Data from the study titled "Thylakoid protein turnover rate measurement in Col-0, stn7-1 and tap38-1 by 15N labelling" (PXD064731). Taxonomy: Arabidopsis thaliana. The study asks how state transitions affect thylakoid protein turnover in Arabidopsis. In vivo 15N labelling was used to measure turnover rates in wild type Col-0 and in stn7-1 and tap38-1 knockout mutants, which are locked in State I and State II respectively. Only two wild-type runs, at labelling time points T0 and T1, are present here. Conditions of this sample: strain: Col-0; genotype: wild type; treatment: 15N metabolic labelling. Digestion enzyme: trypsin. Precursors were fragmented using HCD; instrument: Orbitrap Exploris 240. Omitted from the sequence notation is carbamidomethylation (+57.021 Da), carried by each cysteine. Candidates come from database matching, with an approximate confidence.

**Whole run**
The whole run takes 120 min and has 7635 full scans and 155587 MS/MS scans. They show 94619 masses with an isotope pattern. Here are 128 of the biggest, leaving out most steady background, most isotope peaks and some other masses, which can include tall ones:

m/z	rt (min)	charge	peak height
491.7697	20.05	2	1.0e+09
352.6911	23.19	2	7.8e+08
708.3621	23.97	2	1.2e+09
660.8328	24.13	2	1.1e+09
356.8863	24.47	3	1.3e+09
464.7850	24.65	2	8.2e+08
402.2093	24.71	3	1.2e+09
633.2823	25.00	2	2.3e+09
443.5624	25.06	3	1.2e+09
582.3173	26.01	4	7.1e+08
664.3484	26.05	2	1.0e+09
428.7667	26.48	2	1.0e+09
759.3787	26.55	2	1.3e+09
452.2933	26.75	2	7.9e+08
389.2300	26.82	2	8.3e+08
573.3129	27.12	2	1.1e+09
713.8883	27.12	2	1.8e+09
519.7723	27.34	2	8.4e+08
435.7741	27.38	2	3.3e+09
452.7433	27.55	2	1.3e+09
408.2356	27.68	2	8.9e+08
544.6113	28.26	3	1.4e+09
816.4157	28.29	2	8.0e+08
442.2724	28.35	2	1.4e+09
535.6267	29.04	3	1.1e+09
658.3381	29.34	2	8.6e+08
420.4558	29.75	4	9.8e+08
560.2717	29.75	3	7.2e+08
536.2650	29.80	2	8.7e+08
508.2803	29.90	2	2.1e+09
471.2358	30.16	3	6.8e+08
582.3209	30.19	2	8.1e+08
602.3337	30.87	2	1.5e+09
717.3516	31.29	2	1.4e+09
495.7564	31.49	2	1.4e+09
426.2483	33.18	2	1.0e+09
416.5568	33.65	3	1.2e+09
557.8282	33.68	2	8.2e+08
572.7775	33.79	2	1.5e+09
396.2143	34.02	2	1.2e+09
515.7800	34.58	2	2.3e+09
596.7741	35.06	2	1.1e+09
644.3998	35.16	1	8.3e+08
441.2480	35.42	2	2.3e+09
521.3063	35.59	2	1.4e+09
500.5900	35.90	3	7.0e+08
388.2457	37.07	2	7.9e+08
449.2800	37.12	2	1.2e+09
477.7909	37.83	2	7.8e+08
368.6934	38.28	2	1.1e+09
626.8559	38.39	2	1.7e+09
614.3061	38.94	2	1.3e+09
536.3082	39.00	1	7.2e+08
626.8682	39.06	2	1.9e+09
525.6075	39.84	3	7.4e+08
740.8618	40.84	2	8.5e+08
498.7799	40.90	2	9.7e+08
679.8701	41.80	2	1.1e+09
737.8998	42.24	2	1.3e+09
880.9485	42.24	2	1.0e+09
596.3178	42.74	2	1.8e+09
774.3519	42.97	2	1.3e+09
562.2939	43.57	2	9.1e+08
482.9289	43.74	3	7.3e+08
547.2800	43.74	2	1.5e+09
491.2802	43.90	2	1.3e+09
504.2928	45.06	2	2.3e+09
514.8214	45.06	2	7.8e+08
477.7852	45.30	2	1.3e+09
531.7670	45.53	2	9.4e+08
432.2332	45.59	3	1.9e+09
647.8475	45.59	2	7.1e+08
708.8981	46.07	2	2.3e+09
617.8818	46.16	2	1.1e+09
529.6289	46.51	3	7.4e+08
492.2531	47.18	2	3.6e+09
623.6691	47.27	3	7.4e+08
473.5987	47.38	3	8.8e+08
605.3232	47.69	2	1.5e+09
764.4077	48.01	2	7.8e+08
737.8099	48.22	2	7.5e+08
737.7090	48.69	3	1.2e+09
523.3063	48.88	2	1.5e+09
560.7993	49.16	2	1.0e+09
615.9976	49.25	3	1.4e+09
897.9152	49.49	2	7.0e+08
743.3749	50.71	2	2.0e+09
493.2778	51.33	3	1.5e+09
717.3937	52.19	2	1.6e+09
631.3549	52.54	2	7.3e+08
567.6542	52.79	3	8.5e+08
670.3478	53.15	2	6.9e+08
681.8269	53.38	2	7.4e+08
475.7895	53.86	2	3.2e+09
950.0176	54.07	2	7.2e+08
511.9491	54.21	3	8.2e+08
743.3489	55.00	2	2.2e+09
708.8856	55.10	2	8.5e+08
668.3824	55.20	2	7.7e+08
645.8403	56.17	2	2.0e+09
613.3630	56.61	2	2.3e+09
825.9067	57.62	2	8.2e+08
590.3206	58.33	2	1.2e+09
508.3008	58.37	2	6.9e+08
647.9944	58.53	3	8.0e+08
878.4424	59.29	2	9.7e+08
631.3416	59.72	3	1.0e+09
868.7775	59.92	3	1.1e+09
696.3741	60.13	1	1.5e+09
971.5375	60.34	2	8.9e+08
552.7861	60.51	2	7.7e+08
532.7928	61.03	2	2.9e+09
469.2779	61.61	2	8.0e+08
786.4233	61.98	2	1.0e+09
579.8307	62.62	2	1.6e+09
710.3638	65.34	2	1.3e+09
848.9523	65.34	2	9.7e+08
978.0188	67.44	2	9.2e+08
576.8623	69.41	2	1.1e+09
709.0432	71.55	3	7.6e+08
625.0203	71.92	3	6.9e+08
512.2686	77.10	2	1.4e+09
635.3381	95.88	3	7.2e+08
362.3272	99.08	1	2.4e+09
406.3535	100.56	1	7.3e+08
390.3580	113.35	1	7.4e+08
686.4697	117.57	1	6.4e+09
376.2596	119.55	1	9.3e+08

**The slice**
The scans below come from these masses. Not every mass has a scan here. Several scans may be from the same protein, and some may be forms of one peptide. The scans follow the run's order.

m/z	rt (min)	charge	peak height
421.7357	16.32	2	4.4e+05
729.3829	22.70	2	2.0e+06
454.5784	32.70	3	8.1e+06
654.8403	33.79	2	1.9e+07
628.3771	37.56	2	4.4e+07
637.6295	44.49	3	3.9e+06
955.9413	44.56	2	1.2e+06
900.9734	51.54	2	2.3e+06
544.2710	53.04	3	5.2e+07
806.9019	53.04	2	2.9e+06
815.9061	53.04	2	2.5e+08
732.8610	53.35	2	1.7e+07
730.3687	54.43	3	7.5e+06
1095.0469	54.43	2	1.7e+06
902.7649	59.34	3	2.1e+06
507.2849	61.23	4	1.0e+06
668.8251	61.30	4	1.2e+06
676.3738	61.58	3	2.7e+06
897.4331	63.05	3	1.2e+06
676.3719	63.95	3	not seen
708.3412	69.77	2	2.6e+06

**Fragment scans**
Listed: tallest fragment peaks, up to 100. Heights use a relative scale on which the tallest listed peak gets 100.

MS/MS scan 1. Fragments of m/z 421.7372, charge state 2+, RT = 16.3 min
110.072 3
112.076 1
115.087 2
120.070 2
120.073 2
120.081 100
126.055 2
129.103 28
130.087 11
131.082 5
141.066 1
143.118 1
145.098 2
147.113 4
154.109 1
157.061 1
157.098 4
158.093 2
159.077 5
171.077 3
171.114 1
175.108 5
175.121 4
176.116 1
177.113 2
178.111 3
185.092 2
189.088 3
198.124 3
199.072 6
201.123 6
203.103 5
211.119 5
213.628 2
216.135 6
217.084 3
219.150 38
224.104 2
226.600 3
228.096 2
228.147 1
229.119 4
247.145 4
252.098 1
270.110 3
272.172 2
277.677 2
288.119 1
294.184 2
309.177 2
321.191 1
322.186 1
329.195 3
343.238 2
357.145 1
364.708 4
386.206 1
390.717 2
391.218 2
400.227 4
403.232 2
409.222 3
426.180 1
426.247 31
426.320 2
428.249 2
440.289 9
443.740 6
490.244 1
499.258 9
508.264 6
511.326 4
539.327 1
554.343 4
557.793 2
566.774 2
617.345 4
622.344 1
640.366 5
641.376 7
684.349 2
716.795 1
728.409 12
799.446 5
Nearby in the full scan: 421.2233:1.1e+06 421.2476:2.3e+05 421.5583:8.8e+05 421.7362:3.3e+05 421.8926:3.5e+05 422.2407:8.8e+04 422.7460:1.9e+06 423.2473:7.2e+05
Match: TTEAPPVK
Match probability: 0.80
Competing matches: something else, probability 0.20
Source protein: Ferredoxin--NADP reductase, leaf isozyme 1, chloroplastic (LFNR1, Q9FKW6), if the peptide is right
Fragment assignments: 147.11 y1 +K; 343.24 y3 +PV; 440.29 y4 +P; 511.33 y5 +A; 640.37 y6 +E; 203.10 b2 +TT; 129.10 y1-H2O; 130.09 y1-NH3; 185.09 b2-H2O; 175.11 a2

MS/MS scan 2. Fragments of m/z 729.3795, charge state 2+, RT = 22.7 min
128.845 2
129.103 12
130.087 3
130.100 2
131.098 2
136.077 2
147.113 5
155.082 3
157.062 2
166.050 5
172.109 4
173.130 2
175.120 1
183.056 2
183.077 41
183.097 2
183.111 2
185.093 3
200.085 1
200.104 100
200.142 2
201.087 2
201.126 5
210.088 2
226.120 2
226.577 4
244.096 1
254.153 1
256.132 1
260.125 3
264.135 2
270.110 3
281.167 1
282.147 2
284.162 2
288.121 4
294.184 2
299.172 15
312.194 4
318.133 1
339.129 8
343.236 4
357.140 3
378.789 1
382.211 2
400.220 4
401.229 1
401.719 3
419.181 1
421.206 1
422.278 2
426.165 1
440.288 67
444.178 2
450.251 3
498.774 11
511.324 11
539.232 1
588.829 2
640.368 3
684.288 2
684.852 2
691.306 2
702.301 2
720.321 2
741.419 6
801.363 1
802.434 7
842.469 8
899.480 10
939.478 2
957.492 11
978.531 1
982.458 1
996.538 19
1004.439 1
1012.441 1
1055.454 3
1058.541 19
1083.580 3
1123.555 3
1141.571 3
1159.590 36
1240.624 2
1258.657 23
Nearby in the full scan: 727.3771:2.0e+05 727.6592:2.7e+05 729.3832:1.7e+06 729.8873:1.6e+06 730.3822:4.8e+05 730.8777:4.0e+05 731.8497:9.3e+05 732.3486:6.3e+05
Match: AQVTTDTTEAPPVK
Match probability: 0.99
Competing matches: none
Source protein: Ferredoxin--NADP reductase, leaf isozyme 1, chloroplastic (LFNR1, Q9FKW6)
Fragment assignments: 147.11 y1 +K; 343.24 y3 +PV; 440.29 y4 +P; 511.32 y5 +A; 640.37 y6 +E; 741.42 y7 +T; 842.47 y8 +T; 957.49 y9 +D; 1058.54 y10 +T; 1159.59 y11 +T; 1258.66 y12 +V; 200.10 b2 +AQ; 299.17 b3 +V; 400.22 b4 +T; 129.10 y1-H2O; 130.09 y1-NH3; 422.28 y4-H2O; 939.48 y9-H2O; 1141.57 y11-H2O; 684.85 y13-H2O(2+); 183.08 b2-NH3; 282.15 b3-NH3; 382.21 b4-H2O; 801.36 b8-NH3; 172.11 a2; 201.09 int EA; 294.18 int PPV; 318.13 int TTD; 419.18 int TTDT

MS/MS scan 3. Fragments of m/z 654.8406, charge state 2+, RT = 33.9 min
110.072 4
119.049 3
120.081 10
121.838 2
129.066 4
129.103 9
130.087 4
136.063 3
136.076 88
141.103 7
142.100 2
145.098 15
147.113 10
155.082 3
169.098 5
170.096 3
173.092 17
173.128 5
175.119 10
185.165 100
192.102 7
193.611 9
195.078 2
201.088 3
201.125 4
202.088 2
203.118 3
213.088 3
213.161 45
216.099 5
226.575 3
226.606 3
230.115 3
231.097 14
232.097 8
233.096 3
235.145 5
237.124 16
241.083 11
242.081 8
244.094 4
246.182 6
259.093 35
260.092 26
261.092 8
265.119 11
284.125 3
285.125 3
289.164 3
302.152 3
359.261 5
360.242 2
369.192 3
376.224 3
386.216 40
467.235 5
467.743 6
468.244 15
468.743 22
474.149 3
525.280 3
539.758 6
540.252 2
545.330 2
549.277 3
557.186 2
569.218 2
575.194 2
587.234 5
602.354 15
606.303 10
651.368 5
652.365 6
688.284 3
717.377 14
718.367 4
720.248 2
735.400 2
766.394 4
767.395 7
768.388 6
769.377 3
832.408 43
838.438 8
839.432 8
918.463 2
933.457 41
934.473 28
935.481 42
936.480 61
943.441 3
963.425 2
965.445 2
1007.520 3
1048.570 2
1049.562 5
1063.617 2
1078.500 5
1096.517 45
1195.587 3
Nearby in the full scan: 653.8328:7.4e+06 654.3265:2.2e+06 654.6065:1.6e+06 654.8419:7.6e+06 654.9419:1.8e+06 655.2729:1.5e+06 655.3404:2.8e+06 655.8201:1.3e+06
Match: LVYTN(deam)DGGEIVK
Match probability: 0.99
Competing matches: none
Source protein: Ferredoxin--NADP reductase, leaf isozyme 1, chloroplastic (LFNR1, Q9FKW6)
Fragment assignments: 147.11 y1 +K; 246.18 y2 +V; 359.26 y3 +I; 545.33 y5 +GE; 602.35 y6 +G; 717.38 y7 +D; 832.41 y8 +N(deam); 933.46 y9 +T; 467.24 y9(2+); 1096.52 y10 +Y; 1195.59 y11 +V; 213.16 b2 +LV; 376.22 b3 +Y; 129.10 y1-H2O; 130.09 y1-NH3; 1078.50 y10-H2O; 539.76 y10-H2O(2+); 540.25 y10-NH3(2+); 185.17 a2; 237.12 int YT-CO; 244.09 int GGE; 265.12 int YT; 136.08 imm Y

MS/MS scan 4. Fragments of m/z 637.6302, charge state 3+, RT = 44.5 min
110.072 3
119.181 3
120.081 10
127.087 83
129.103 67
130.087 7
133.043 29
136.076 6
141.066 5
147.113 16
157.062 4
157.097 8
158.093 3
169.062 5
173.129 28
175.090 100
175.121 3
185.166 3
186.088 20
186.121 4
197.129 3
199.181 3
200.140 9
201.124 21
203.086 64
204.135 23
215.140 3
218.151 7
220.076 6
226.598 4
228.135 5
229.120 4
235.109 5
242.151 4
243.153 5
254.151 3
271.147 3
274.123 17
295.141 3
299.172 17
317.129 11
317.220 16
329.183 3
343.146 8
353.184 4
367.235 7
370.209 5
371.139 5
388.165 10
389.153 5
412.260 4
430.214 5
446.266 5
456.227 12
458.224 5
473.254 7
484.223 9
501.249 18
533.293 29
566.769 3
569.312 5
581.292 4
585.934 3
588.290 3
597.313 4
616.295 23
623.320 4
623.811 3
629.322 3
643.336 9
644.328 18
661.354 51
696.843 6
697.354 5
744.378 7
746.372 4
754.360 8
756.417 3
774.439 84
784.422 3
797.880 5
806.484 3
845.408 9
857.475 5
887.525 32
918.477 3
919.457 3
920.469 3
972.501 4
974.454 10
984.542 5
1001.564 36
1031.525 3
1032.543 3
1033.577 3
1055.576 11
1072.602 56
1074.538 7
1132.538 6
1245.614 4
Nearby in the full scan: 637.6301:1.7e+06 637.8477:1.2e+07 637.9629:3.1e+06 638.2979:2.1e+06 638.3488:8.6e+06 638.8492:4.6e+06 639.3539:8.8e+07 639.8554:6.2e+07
Match: GVCSN(deam)FLCDLKPGDEAK
Match probability: 0.98
Competing matches: none
Source protein: Ferredoxin--NADP reductase, leaf isozyme 1, chloroplastic (LFNR1, Q9FKW6)
Fragment assignments: 147.11 y1 +K; 218.15 y2 +A; 616.30 y6; 857.48 y8 +LK; 972.50 y9 +D; 1132.54 y10 +C; 566.77 y10(2+); 1245.61 y11 +L; 623.32 y11(2+); 696.84 y12(2+) +F; 754.36 y13(2+) +N(deam); 797.88 y14(2+) +S; 157.10 b2 +GV; 317.13 b3 +C; 130.09 y1-NH3; 200.14 y2-H2O; 201.12 y2-NH3; 329.18 y3-H2O; 129.10 a2; 120.08 imm F; 133.04 imm C(cam)

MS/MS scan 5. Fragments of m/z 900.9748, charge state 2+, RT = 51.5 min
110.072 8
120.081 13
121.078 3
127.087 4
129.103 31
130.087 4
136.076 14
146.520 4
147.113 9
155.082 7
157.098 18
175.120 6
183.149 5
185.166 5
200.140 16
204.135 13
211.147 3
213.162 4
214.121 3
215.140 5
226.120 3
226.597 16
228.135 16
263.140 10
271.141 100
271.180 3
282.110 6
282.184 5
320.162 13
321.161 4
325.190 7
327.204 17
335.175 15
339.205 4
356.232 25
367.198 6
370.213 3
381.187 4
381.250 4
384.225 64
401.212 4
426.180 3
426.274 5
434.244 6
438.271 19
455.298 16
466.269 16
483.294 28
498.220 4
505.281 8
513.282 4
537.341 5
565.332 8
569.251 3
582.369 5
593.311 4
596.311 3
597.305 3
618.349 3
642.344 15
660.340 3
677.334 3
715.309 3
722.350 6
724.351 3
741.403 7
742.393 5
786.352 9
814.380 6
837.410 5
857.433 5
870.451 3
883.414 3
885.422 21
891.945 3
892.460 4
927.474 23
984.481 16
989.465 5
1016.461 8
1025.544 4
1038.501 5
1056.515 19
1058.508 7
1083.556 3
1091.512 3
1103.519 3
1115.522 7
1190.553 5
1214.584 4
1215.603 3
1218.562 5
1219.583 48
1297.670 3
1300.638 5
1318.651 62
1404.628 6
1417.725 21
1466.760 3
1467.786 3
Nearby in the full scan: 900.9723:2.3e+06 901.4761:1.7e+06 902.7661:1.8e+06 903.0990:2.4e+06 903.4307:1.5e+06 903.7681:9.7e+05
Match: GVNLVVYEGEVHAVMGK
Match probability: 0.99
Competing matches: none
Source protein: ABC transporter I family member 6, chloroplastic (ABCI6, Q9CAF5)
Fragment assignments: 147.11 y1 +K; 204.14 y2 +G; 335.18 y3 +M; 434.24 y4 +V; 505.28 y5 +A; 642.34 y6 +H; 741.40 y7 +V; 870.45 y8 +E; 927.47 y9 +G; 1056.52 y10 +E; 1219.58 y11 +Y; 1318.65 y12 +V; 1417.73 y13 +V; 157.10 b2 +GV; 271.14 b3 +N; 384.23 b4 +L; 483.29 b5 +V; 582.37 b6 +V; 1466.76 b14; 130.09 y1-NH3; 1038.50 y10-H2O; 1300.64 y12-H2O; 367.20 b4-NH3; 466.27 b5-NH3; 565.33 b6-NH3; 857.43 b8-NH3; 129.10 a2; 356.23 a4; 455.30 a5; 892.46 precursor-NH3(2+); 185.17 int LV-CO; 200.14 int NL-CO; 213.16 int LV; 214.12 int VN; 228.14 int NL; 263.14 int VY; 327.20 int VNL; 426.27 int VNLV; 110.07 imm H; 136.08 imm Y

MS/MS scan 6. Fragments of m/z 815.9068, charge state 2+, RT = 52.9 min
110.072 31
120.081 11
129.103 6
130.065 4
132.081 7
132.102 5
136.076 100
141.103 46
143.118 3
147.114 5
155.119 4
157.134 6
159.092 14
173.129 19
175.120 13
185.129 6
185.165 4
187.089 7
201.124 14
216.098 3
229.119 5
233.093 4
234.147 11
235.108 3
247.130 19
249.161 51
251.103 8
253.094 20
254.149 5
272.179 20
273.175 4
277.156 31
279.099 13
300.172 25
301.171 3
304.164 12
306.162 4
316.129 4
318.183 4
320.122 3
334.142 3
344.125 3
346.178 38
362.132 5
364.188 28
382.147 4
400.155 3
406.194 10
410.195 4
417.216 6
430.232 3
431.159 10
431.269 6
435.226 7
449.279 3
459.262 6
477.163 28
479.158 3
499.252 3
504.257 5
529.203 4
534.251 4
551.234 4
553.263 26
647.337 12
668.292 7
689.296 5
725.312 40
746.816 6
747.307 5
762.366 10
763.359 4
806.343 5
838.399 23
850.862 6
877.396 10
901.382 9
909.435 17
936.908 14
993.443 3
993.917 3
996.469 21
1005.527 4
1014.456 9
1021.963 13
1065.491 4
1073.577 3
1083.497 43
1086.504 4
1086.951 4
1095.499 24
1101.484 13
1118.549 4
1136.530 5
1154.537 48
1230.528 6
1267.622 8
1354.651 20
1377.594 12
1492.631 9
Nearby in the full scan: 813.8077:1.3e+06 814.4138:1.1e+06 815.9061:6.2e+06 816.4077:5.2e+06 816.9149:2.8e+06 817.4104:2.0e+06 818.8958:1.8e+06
Match: LYSIASSAIGDFGDSK
Match probability: 0.99
Competing matches: none
Source protein: Ferredoxin--NADP reductase, leaf isozyme 1, chloroplastic (LFNR1, Q9FKW6)
Fragment assignments: 147.11 y1 +K; 234.15 y2 +S; 406.19 y4 +GD; 553.26 y5 +F; 668.29 y6 +D; 725.31 y7 +G; 838.40 y8 +I; 909.44 y9 +A; 996.47 y10 +S; 1083.50 y11 +S; 1154.54 y12 +A; 1267.62 y13 +I; 1354.65 y14 +S; 277.16 b2 +LY; 364.19 b3 +S; 129.10 y1-H2O; 1065.49 y11-H2O; 1136.53 y12-H2O; 346.18 b3-H2O; 459.26 b4-H2O; 249.16 a2; 157.13 int IA-CO; 173.13 int SI-CO; 185.13 int IA; 201.12 int SI; 233.09 int YS-H2O; 251.10 int YS; 435.23 int YSIA; 120.08 imm F; 136.08 imm Y

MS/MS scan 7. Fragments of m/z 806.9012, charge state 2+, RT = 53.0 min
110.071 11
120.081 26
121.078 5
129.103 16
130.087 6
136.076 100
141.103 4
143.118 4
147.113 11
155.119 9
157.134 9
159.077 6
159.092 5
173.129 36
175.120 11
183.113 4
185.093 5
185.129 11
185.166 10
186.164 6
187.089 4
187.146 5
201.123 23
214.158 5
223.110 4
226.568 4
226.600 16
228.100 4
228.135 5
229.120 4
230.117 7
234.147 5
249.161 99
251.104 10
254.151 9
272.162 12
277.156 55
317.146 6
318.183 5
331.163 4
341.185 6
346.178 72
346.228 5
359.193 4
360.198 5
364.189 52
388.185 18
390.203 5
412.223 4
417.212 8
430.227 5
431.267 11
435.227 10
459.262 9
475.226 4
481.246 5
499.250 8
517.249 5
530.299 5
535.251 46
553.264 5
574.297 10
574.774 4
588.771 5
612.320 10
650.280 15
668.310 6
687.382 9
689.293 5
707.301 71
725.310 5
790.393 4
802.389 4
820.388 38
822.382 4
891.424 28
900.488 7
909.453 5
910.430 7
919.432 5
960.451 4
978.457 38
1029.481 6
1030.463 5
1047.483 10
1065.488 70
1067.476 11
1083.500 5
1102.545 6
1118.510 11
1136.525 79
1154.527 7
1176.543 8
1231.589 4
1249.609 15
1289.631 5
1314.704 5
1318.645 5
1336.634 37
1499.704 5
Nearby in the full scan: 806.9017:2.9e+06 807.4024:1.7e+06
Match: no peptide assigned

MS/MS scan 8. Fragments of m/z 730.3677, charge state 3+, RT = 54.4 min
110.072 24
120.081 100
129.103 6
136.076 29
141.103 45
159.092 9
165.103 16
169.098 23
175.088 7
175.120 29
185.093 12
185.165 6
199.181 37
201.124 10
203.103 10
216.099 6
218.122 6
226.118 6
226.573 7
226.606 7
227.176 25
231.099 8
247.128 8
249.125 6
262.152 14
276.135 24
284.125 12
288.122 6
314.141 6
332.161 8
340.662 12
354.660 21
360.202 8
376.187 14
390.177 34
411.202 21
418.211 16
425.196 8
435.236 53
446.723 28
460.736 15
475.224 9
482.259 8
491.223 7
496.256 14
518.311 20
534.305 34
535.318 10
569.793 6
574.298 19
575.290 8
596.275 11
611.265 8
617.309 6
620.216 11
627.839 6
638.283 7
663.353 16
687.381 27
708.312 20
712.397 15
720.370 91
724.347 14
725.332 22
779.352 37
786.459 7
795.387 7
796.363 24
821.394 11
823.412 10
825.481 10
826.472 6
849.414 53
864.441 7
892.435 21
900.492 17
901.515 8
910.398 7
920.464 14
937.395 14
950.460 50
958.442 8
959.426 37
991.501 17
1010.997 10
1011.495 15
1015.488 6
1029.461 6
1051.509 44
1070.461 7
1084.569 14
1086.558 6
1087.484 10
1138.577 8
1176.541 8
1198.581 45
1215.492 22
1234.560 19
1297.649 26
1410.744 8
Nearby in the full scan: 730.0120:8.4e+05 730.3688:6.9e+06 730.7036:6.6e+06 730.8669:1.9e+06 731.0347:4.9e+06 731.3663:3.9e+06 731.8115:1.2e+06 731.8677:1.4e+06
Match: APGETWHIVFTTEGEVPYR
Match probability: 0.99
Competing matches: none
Source protein: Ferredoxin--NADP reductase, leaf isozyme 1, chloroplastic (LFNR1, Q9FKW6)
Fragment assignments: 175.12 y1 +R; 435.24 y3 +PY; 218.12 y3(2+); 534.31 y4 +V; 663.35 y5 +E; 720.37 y6 +G; 849.41 y7 +E; 950.46 y8 +T; 1051.51 y9 +T; 1198.58 y10 +F; 1297.65 y11 +V; 1410.74 y12 +I; 1011.00 y17(2+); 169.10 b2 +AP; 226.12 b3 +G; 779.35 b7; 390.18 b7(2+); 892.44 b8 +I; 446.72 b8(2+); 991.50 b9 +V; 496.26 b9(2+); 1138.58 b10 +F; 569.79 b10(2+); 418.21 y3-NH3; 141.10 a2; 864.44 a8; 185.09 int TT-H2O; 203.10 int TT; 231.10 int ET; 249.13 int FT; 284.13 int PGE; 288.12 int GET; 425.20 int TWH; 708.31 int PGETWH; 110.07 imm H; 120.08 imm F; 136.08 imm Y; 159.09 imm W; 1011.50 y17(2+) iso1

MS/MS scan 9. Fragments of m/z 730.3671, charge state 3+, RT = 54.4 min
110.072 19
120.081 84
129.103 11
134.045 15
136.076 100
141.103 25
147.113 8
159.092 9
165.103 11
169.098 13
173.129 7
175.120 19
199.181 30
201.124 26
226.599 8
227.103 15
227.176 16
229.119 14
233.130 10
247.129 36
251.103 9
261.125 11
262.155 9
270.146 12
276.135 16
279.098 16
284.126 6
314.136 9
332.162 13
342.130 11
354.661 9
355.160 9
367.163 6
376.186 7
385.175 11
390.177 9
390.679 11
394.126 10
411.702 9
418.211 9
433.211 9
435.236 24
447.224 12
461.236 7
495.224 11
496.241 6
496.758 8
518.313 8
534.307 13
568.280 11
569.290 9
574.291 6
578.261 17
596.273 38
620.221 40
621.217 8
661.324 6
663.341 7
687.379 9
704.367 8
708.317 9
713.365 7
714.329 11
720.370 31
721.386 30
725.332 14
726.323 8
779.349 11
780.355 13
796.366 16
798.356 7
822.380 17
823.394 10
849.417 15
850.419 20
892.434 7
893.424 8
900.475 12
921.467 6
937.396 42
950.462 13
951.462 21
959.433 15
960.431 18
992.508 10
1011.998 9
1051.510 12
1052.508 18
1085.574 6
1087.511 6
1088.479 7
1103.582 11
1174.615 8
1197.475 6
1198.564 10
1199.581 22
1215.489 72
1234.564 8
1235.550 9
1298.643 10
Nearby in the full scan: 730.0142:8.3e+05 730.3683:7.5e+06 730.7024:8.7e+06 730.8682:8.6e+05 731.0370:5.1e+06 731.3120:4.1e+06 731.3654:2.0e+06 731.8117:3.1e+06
The same precursor as scan 8 and at about the same time. Recurring here: scan 8's y3, y4, y5, y6, y7, y8, y9 and y10.
Match: APGETWHIVFTTEGEVPYR
Match probability: 0.99
Competing matches: none
Source protein: Ferredoxin--NADP reductase, leaf isozyme 1, chloroplastic (LFNR1, Q9FKW6)
Fragment assignments: 175.12 y1 +R; 435.24 y3 +PY; 534.31 y4 +V; 663.34 y5 +E; 720.37 y6 +G; 849.42 y7 +E; 950.46 y8 +T; 1051.51 y9 +T; 1198.56 y10 +F; 169.10 b2 +AP; 355.16 b4 +GE; 779.35 b7 +TWH; 390.18 b7(2+); 892.43 b8 +I; 418.21 y3-NH3; 141.10 a2; 284.13 int PGE; 385.18 int PGET; 708.32 int PGETWH; 110.07 imm H; 120.08 imm F; 136.08 imm Y; 159.09 imm W

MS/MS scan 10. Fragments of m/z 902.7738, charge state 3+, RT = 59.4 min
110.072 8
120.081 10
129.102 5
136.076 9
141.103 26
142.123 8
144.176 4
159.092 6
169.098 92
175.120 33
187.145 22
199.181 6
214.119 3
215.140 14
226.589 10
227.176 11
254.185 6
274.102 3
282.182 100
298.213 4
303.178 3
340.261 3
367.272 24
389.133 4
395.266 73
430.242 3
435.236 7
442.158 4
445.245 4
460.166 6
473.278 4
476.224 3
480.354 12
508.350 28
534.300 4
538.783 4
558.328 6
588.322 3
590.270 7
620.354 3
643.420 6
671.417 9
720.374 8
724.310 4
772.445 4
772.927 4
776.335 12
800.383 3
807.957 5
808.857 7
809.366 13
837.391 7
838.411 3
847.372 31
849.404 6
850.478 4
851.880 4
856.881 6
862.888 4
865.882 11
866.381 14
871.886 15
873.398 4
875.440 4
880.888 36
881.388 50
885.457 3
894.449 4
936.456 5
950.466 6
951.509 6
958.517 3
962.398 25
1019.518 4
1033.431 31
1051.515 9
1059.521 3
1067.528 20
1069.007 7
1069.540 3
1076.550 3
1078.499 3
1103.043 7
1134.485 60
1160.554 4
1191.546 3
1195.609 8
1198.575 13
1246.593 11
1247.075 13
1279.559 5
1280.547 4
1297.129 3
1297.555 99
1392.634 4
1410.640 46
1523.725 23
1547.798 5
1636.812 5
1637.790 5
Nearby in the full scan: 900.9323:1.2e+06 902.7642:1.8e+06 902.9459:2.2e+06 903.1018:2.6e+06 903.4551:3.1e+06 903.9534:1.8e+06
Compared with scan 8, the neutral mass is about 517.22 Da heavier. Shared peaks include that scan's y1, y3, y4, y6, y7, y8, y9 and y10.
Match: ITGDDAPGETW(ox)HIVFTTEGEVPYR
Match probability: 0.65
Competing matches: ITGDDAP(ox)GETWHIVFTTEGEVPYR, probability 0.05; something else, probability 0.30
Same sequence; the site is what is uncertain.
Source protein: Ferredoxin--NADP reductase, leaf isozyme 1, chloroplastic (LFNR1, Q9FKW6), if the peptide is right
Fragment assignments for the first candidate: 175.12 y1 +R; 435.24 y3 +PY; 534.30 y4 +V; 720.37 y6 +GE; 849.40 y7 +E; 950.47 y8 +T; 1051.52 y9 +T; 1198.58 y10 +F; 1547.80 y13 +HIV; 875.44 y14(2+) +W(ox); 1067.53 y18(2+); 1103.04 y19(2+) +A; 1160.55 y20(2+) +D; 1246.59 y22(2+) +GD; 215.14 b2 +IT; 1637.79 b15-H2O; 187.15 a2; 110.07 imm H; 120.08 imm F; 136.08 imm Y; 159.09 imm W

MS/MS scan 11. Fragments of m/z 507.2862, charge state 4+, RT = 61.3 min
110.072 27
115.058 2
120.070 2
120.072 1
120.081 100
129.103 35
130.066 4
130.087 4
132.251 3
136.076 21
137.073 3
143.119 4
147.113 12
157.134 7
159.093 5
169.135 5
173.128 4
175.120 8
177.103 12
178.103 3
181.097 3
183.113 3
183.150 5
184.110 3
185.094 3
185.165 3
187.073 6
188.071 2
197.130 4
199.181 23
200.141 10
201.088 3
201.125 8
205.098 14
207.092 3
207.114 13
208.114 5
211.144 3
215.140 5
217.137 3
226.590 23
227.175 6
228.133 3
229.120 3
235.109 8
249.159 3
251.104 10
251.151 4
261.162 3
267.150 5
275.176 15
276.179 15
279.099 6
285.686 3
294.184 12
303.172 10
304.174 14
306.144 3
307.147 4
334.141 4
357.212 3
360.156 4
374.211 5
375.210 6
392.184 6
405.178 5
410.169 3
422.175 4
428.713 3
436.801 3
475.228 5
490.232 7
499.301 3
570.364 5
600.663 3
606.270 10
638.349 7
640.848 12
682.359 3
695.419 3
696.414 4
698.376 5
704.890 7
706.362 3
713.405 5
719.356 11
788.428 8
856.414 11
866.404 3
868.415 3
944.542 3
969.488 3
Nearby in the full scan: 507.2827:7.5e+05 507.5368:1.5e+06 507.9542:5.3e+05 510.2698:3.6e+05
Match: LLDYIKPTLIHIMENGR
Match probability: 0.99
Competing matches: none
Source protein: ABC transporter I family member 6, chloroplastic (ABCI6, Q9CAF5)
Fragment assignments: 175.12 y1 +R; 475.23 y4 +ENG; 606.27 y5 +M; 719.36 y6 +I; 856.41 y7 +H; 428.71 y7(2+); 969.49 y8 +I; 640.85 y11(2+) +PTL; 704.89 y12(2+) +K; 600.66 y15(3+) +DYI; 638.35 y16(3+) +L; 227.18 b2 +LL; 944.54 b8; 199.18 a2; 392.18 int LDY; 110.07 imm H; 136.08 imm Y

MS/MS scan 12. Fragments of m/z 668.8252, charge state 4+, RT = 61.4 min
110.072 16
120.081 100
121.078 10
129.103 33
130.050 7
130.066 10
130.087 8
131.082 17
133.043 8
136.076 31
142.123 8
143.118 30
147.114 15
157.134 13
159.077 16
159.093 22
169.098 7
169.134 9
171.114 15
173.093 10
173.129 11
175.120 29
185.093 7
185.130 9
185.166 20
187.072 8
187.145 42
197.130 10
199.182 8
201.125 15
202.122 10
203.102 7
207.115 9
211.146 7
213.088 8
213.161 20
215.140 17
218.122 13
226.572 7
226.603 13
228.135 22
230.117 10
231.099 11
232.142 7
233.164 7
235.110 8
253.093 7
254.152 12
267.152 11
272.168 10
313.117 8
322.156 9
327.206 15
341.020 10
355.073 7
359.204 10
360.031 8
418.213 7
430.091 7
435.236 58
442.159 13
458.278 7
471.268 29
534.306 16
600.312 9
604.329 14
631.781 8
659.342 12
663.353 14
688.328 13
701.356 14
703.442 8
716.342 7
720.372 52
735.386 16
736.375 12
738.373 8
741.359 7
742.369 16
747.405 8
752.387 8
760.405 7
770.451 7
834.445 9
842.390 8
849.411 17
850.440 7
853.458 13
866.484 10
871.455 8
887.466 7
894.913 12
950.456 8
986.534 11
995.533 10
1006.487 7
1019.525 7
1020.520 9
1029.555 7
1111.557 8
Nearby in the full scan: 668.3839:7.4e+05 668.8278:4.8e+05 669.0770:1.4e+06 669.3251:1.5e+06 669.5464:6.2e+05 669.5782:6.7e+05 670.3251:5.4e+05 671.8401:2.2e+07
Match: ITGD(-h2o)DAPGETWHIVFTTEGEVPYR
Match probability: 0.15
Competing matches: ITGDD(-h2o)APGETWHIVFTTEGEVPYR, probability 0.15; something else, probability 0.70
Same sequence; the site is what is uncertain.
Source protein: Ferredoxin--NADP reductase, leaf isozyme 1, chloroplastic (LFNR1, Q9FKW6), if the peptide is right
Fragment assignments for the first candidate: 175.12 y1 +R; 435.24 y3 +PY; 218.12 y3(2+); 534.31 y4 +V; 663.35 y5 +E; 720.37 y6 +G; 849.41 y7 +E; 950.46 y8 +T; 215.14 b2 +IT; 631.78 b12(2+); 688.33 b13(2+) +I; 418.21 y3-NH3; 197.13 b2-H2O; 254.15 b3-H2O; 187.15 a2; 110.07 imm H; 120.08 imm F; 136.08 imm Y; 159.09 imm W

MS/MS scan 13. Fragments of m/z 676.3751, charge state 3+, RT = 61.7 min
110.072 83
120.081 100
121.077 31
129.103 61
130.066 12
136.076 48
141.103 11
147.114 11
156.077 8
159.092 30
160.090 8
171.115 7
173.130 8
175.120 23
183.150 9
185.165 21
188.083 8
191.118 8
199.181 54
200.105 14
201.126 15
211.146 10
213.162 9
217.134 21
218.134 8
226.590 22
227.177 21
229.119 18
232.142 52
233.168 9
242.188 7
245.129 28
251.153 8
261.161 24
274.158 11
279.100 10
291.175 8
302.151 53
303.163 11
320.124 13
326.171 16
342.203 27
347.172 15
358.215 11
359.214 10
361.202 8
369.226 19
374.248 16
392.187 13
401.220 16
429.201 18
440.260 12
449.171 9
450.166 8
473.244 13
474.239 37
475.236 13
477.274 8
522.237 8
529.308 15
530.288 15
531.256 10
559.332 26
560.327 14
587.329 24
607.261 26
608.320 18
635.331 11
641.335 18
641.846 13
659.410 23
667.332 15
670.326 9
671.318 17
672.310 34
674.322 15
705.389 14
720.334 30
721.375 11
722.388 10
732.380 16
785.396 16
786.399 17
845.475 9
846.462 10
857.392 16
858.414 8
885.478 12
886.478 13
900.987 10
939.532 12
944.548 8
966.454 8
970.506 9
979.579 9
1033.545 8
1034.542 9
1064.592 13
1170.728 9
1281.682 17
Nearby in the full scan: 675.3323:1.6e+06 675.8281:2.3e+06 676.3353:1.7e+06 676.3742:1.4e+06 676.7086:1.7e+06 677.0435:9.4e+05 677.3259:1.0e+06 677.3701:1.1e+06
Relative to scan 11, this peptide measures about 0.99 Da heavier. The peaks in common include that scan's b2, b8 and y1. Moved by the same mass, divided by the ion's charge: scan 11's y5 to 607.26, y6 to 720.33, y7 to 857.39, y7(2+) to 429.20, y11(2+) to 641.34.
Match: LLDYIKPTLIHIMEN(deam)GR
Match probability: 0.99
Competing matches: none
Source protein: ABC transporter I family member 6, chloroplastic (ABCI6, Q9CAF5)
Fragment assignments: 175.12 y1 +R; 232.14 y2 +G; 347.17 y3 +N(deam); 607.26 y5 +ME; 720.33 y6 +I; 857.39 y7 +H; 429.20 y7(2+); 1281.68 y11; 641.34 y11(2+); 705.39 y12(2+) +K; 900.99 y15(2+) +DYI; 227.18 b2 +LL; 342.20 b3 +D; 944.55 b8; 529.31 b9(2+) +L; 1170.73 b10 +I; 199.18 a2; 110.07 imm H; 136.08 imm Y

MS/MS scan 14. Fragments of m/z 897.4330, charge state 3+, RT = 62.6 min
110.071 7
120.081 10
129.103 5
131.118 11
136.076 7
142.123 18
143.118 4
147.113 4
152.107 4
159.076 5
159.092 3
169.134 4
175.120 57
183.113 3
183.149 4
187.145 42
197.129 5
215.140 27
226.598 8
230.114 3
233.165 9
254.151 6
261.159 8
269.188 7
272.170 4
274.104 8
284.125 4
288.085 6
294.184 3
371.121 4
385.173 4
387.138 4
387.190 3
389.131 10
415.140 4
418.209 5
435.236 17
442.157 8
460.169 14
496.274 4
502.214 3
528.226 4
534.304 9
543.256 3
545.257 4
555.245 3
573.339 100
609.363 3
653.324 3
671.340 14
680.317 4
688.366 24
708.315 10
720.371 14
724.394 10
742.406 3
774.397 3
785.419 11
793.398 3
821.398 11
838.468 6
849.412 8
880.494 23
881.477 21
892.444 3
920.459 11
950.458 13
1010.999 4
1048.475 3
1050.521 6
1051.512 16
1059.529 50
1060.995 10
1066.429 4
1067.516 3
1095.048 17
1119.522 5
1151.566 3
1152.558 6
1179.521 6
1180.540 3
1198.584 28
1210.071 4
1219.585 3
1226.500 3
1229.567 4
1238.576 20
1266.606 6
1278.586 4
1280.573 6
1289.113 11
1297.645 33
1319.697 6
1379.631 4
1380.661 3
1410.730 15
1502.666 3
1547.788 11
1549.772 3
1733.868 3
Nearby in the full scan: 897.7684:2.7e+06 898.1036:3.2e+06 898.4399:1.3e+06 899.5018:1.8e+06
Compared with scan 8, this peptide measures about 501.20 Da heavier. Recurring here: scan 8's y6, y7, y8, y9, y10, y11, y12 and y17(2+). Moved by the same mass: that scan's b7 to 1280.57 (b12 here).
Match: ITGDDAPGETWHIVFTTEGEVPYR
Match probability: 0.99
Competing matches: none
Source protein: Ferredoxin--NADP reductase, leaf isozyme 1, chloroplastic (LFNR1, Q9FKW6)
Fragment assignments: 175.12 y1 +R; 435.24 y3 +PY; 534.30 y4 +V; 720.37 y6 +GE; 849.41 y7 +E; 950.46 y8 +T; 1051.51 y9 +T; 1198.58 y10 +F; 1297.65 y11 +V; 1410.73 y12 +I; 1547.79 y13 +H; 774.40 y13(2+); 1733.87 y14 +W; 1011.00 y17(2+) +GET; 1059.53 y18(2+) +P; 1095.05 y19(2+) +A; 1152.56 y20(2+) +D; 1210.07 y21(2+) +D; 1238.58 y22(2+) +G; 1289.11 y23(2+) +T; 215.14 b2 +IT; 387.19 b4 +GD; 502.21 b5 +D; 1280.57 b12; 418.21 y3-NH3; 1050.52 y18-H2O(2+); 1229.57 y22-H2O(2+); 197.13 b2-H2O; 254.15 b3-H2O; 555.25 b6-H2O; 1119.52 b21-H2O(2+); 187.15 a2; 159.08 int TG; 274.10 int TGD; 284.13 int DAP; 288.09 int GDD; 385.17 int PGET; 389.13 int TGDD; 708.32 int PGETWH; 110.07 imm H; 120.08 imm F; 136.08 imm Y; 159.09 imm W

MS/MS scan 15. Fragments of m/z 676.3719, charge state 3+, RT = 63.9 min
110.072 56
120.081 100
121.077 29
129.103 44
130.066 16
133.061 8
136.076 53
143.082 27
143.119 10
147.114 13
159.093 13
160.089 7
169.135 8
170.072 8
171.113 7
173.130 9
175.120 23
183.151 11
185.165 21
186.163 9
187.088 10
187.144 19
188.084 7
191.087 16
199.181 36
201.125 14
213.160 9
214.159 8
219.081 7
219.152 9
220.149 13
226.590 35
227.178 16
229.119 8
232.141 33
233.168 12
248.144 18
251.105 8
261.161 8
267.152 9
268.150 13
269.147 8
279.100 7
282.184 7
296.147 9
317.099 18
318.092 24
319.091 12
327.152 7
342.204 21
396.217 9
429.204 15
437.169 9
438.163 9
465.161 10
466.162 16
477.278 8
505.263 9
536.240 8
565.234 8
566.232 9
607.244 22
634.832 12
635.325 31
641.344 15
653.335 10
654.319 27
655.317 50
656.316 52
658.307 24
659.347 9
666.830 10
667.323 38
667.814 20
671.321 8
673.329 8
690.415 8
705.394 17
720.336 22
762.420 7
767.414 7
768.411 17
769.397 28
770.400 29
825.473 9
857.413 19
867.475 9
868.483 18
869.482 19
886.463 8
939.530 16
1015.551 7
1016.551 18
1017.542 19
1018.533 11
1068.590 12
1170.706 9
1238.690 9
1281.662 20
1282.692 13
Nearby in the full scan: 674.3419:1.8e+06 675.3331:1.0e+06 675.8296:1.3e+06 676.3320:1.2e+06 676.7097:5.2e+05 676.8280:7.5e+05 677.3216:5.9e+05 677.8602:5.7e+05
Same precursor as scan 13, but 2 min later. The peaks in common include that scan's b10, y1, y2, y6, y7(2+), y11, y11(2+) and y12(2+).
Match: LLDYIKPTLIHIMEN(deam)GR
Match probability: 0.95
Competing matches: none
Source protein: ABC transporter I family member 6, chloroplastic (ABCI6, Q9CAF5)
Fragment assignments: 175.12 y1 +R; 232.14 y2 +G; 607.24 y5 +MEN(deam); 720.34 y6 +I; 429.20 y7(2+) +H; 1281.66 y11; 641.34 y11(2+); 705.39 y12(2+) +K; 227.18 b2 +LL; 342.20 b3 +D; 505.26 b4 +Y; 1170.71 b10; 825.47 b7-H2O; 199.18 a2; 110.07 imm H; 136.08 imm Y

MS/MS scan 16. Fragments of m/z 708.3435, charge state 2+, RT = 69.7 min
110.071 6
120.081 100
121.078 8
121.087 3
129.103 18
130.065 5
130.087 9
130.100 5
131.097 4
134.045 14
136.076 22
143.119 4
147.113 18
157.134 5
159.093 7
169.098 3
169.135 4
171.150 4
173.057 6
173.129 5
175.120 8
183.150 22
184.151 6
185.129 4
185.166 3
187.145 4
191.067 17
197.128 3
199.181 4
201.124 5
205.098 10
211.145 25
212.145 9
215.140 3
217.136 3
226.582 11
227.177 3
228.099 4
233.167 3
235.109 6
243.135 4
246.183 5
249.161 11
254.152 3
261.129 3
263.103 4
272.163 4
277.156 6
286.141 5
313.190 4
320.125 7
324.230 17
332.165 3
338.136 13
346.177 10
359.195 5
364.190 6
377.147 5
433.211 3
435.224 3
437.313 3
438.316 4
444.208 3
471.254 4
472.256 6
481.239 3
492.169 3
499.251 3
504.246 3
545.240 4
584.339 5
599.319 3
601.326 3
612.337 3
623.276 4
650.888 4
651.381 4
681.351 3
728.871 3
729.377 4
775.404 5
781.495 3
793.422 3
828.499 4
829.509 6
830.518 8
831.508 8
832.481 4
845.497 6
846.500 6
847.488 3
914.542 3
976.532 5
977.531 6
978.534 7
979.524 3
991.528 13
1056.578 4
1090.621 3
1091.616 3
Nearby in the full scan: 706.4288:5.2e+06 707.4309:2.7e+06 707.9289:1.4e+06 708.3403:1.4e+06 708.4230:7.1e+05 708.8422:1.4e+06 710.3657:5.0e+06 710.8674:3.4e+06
Compared with scan 6, the neutral mass is about 215.13 Da lighter. Shared peaks include that scan's b2 and b3. Moved by the same mass: that scan's y4 to 191.07 (y2 here), y5 to 338.14 (y3 here), y8 to 623.28 (y6 here).
Match: LYSIASSAIGDFGD
Match probability: 0.75
Competing matches: something else, probability 0.25
Source protein: Ferredoxin--NADP reductase, leaf isozyme 1, chloroplastic (LFNR1, Q9FKW6), if the peptide is right
Fragment assignments: 134.05 y1 +D; 191.07 y2 +G; 338.14 y3 +F; 623.28 y6 +IGD; 277.16 b2 +LY; 364.19 b3 +S; 793.42 b8; 173.06 y2-H2O; 320.13 y3-H2O; 492.17 y5-H2O; 346.18 b3-H2O; 775.40 b8-H2O; 249.16 a2; 254.15 int SIA-H2O; 272.16 int SIA; 286.14 int IGD; 359.20 int SIAS; 377.15 int GDFG; 433.21 int IGDF; 435.22 int YSIA; 120.08 imm F; 136.08 imm Y

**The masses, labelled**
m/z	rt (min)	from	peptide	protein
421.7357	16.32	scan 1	TTEAPPVK (uncertain)	LFNR1, if the peptide is right
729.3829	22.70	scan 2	AQVTTDTTEAPPVK	LFNR1
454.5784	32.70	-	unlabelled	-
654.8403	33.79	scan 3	LVYTN(deam)DGGEIVK	LFNR1
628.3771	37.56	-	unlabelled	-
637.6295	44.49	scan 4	GVCSN(deam)FLCDLKPGDEAK	LFNR1
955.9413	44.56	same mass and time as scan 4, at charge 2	GVCSN(deam)FLCDLKPGDEAK	LFNR1
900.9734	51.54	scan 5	GVNLVVYEGEVHAVMGK	ABCI6
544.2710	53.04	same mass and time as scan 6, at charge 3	LYSIASSAIGDFGDSK	LFNR1
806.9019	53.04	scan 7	unlabelled	-
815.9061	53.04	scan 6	LYSIASSAIGDFGDSK	LFNR1
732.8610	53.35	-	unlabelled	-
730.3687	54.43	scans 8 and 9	APGETWHIVFTTEGEVPYR	LFNR1
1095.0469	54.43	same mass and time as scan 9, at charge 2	APGETWHIVFTTEGEVPYR	LFNR1
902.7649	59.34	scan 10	ITGDDAPGETW(ox)HIVFTTEGEVPYR (uncertain)	LFNR1, if the peptide is right
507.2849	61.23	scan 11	LLDYIKPTLIHIMENGR	ABCI6
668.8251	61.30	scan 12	ITGD(-h2o)DAPGETWHIVFTTEGEVPYR (only a guess)	LFNR1, if the peptide is right
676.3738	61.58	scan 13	LLDYIKPTLIHIMEN(deam)GR	ABCI6
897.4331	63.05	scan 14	ITGDDAPGETWHIVFTTEGEVPYR	LFNR1
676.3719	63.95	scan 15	LLDYIKPTLIHIMEN(deam)GR	ABCI6
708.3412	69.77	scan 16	LYSIASSAIGDFGD (uncertain)	LFNR1, if the peptide is right

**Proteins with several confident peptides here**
- Scans 2, 3, 4, 6, 8, 9 and 14: 6 peptides of Ferredoxin--NADP reductase, leaf isozyme 1, chloroplastic (LFNR1, Q9FKW6). These scans cover residues 48-61, 94-117, 140-155 and 164-192 of its 360 residues. Scans 1, 10, 12 and 16 may belong here too.
- Scans 5, 11, 13 and 15: 2 peptides of ABC transporter I family member 6, chloroplastic (ABCI6, Q9CAF5). These scans cover residues 111-127 and 299-315 of its 338 residues.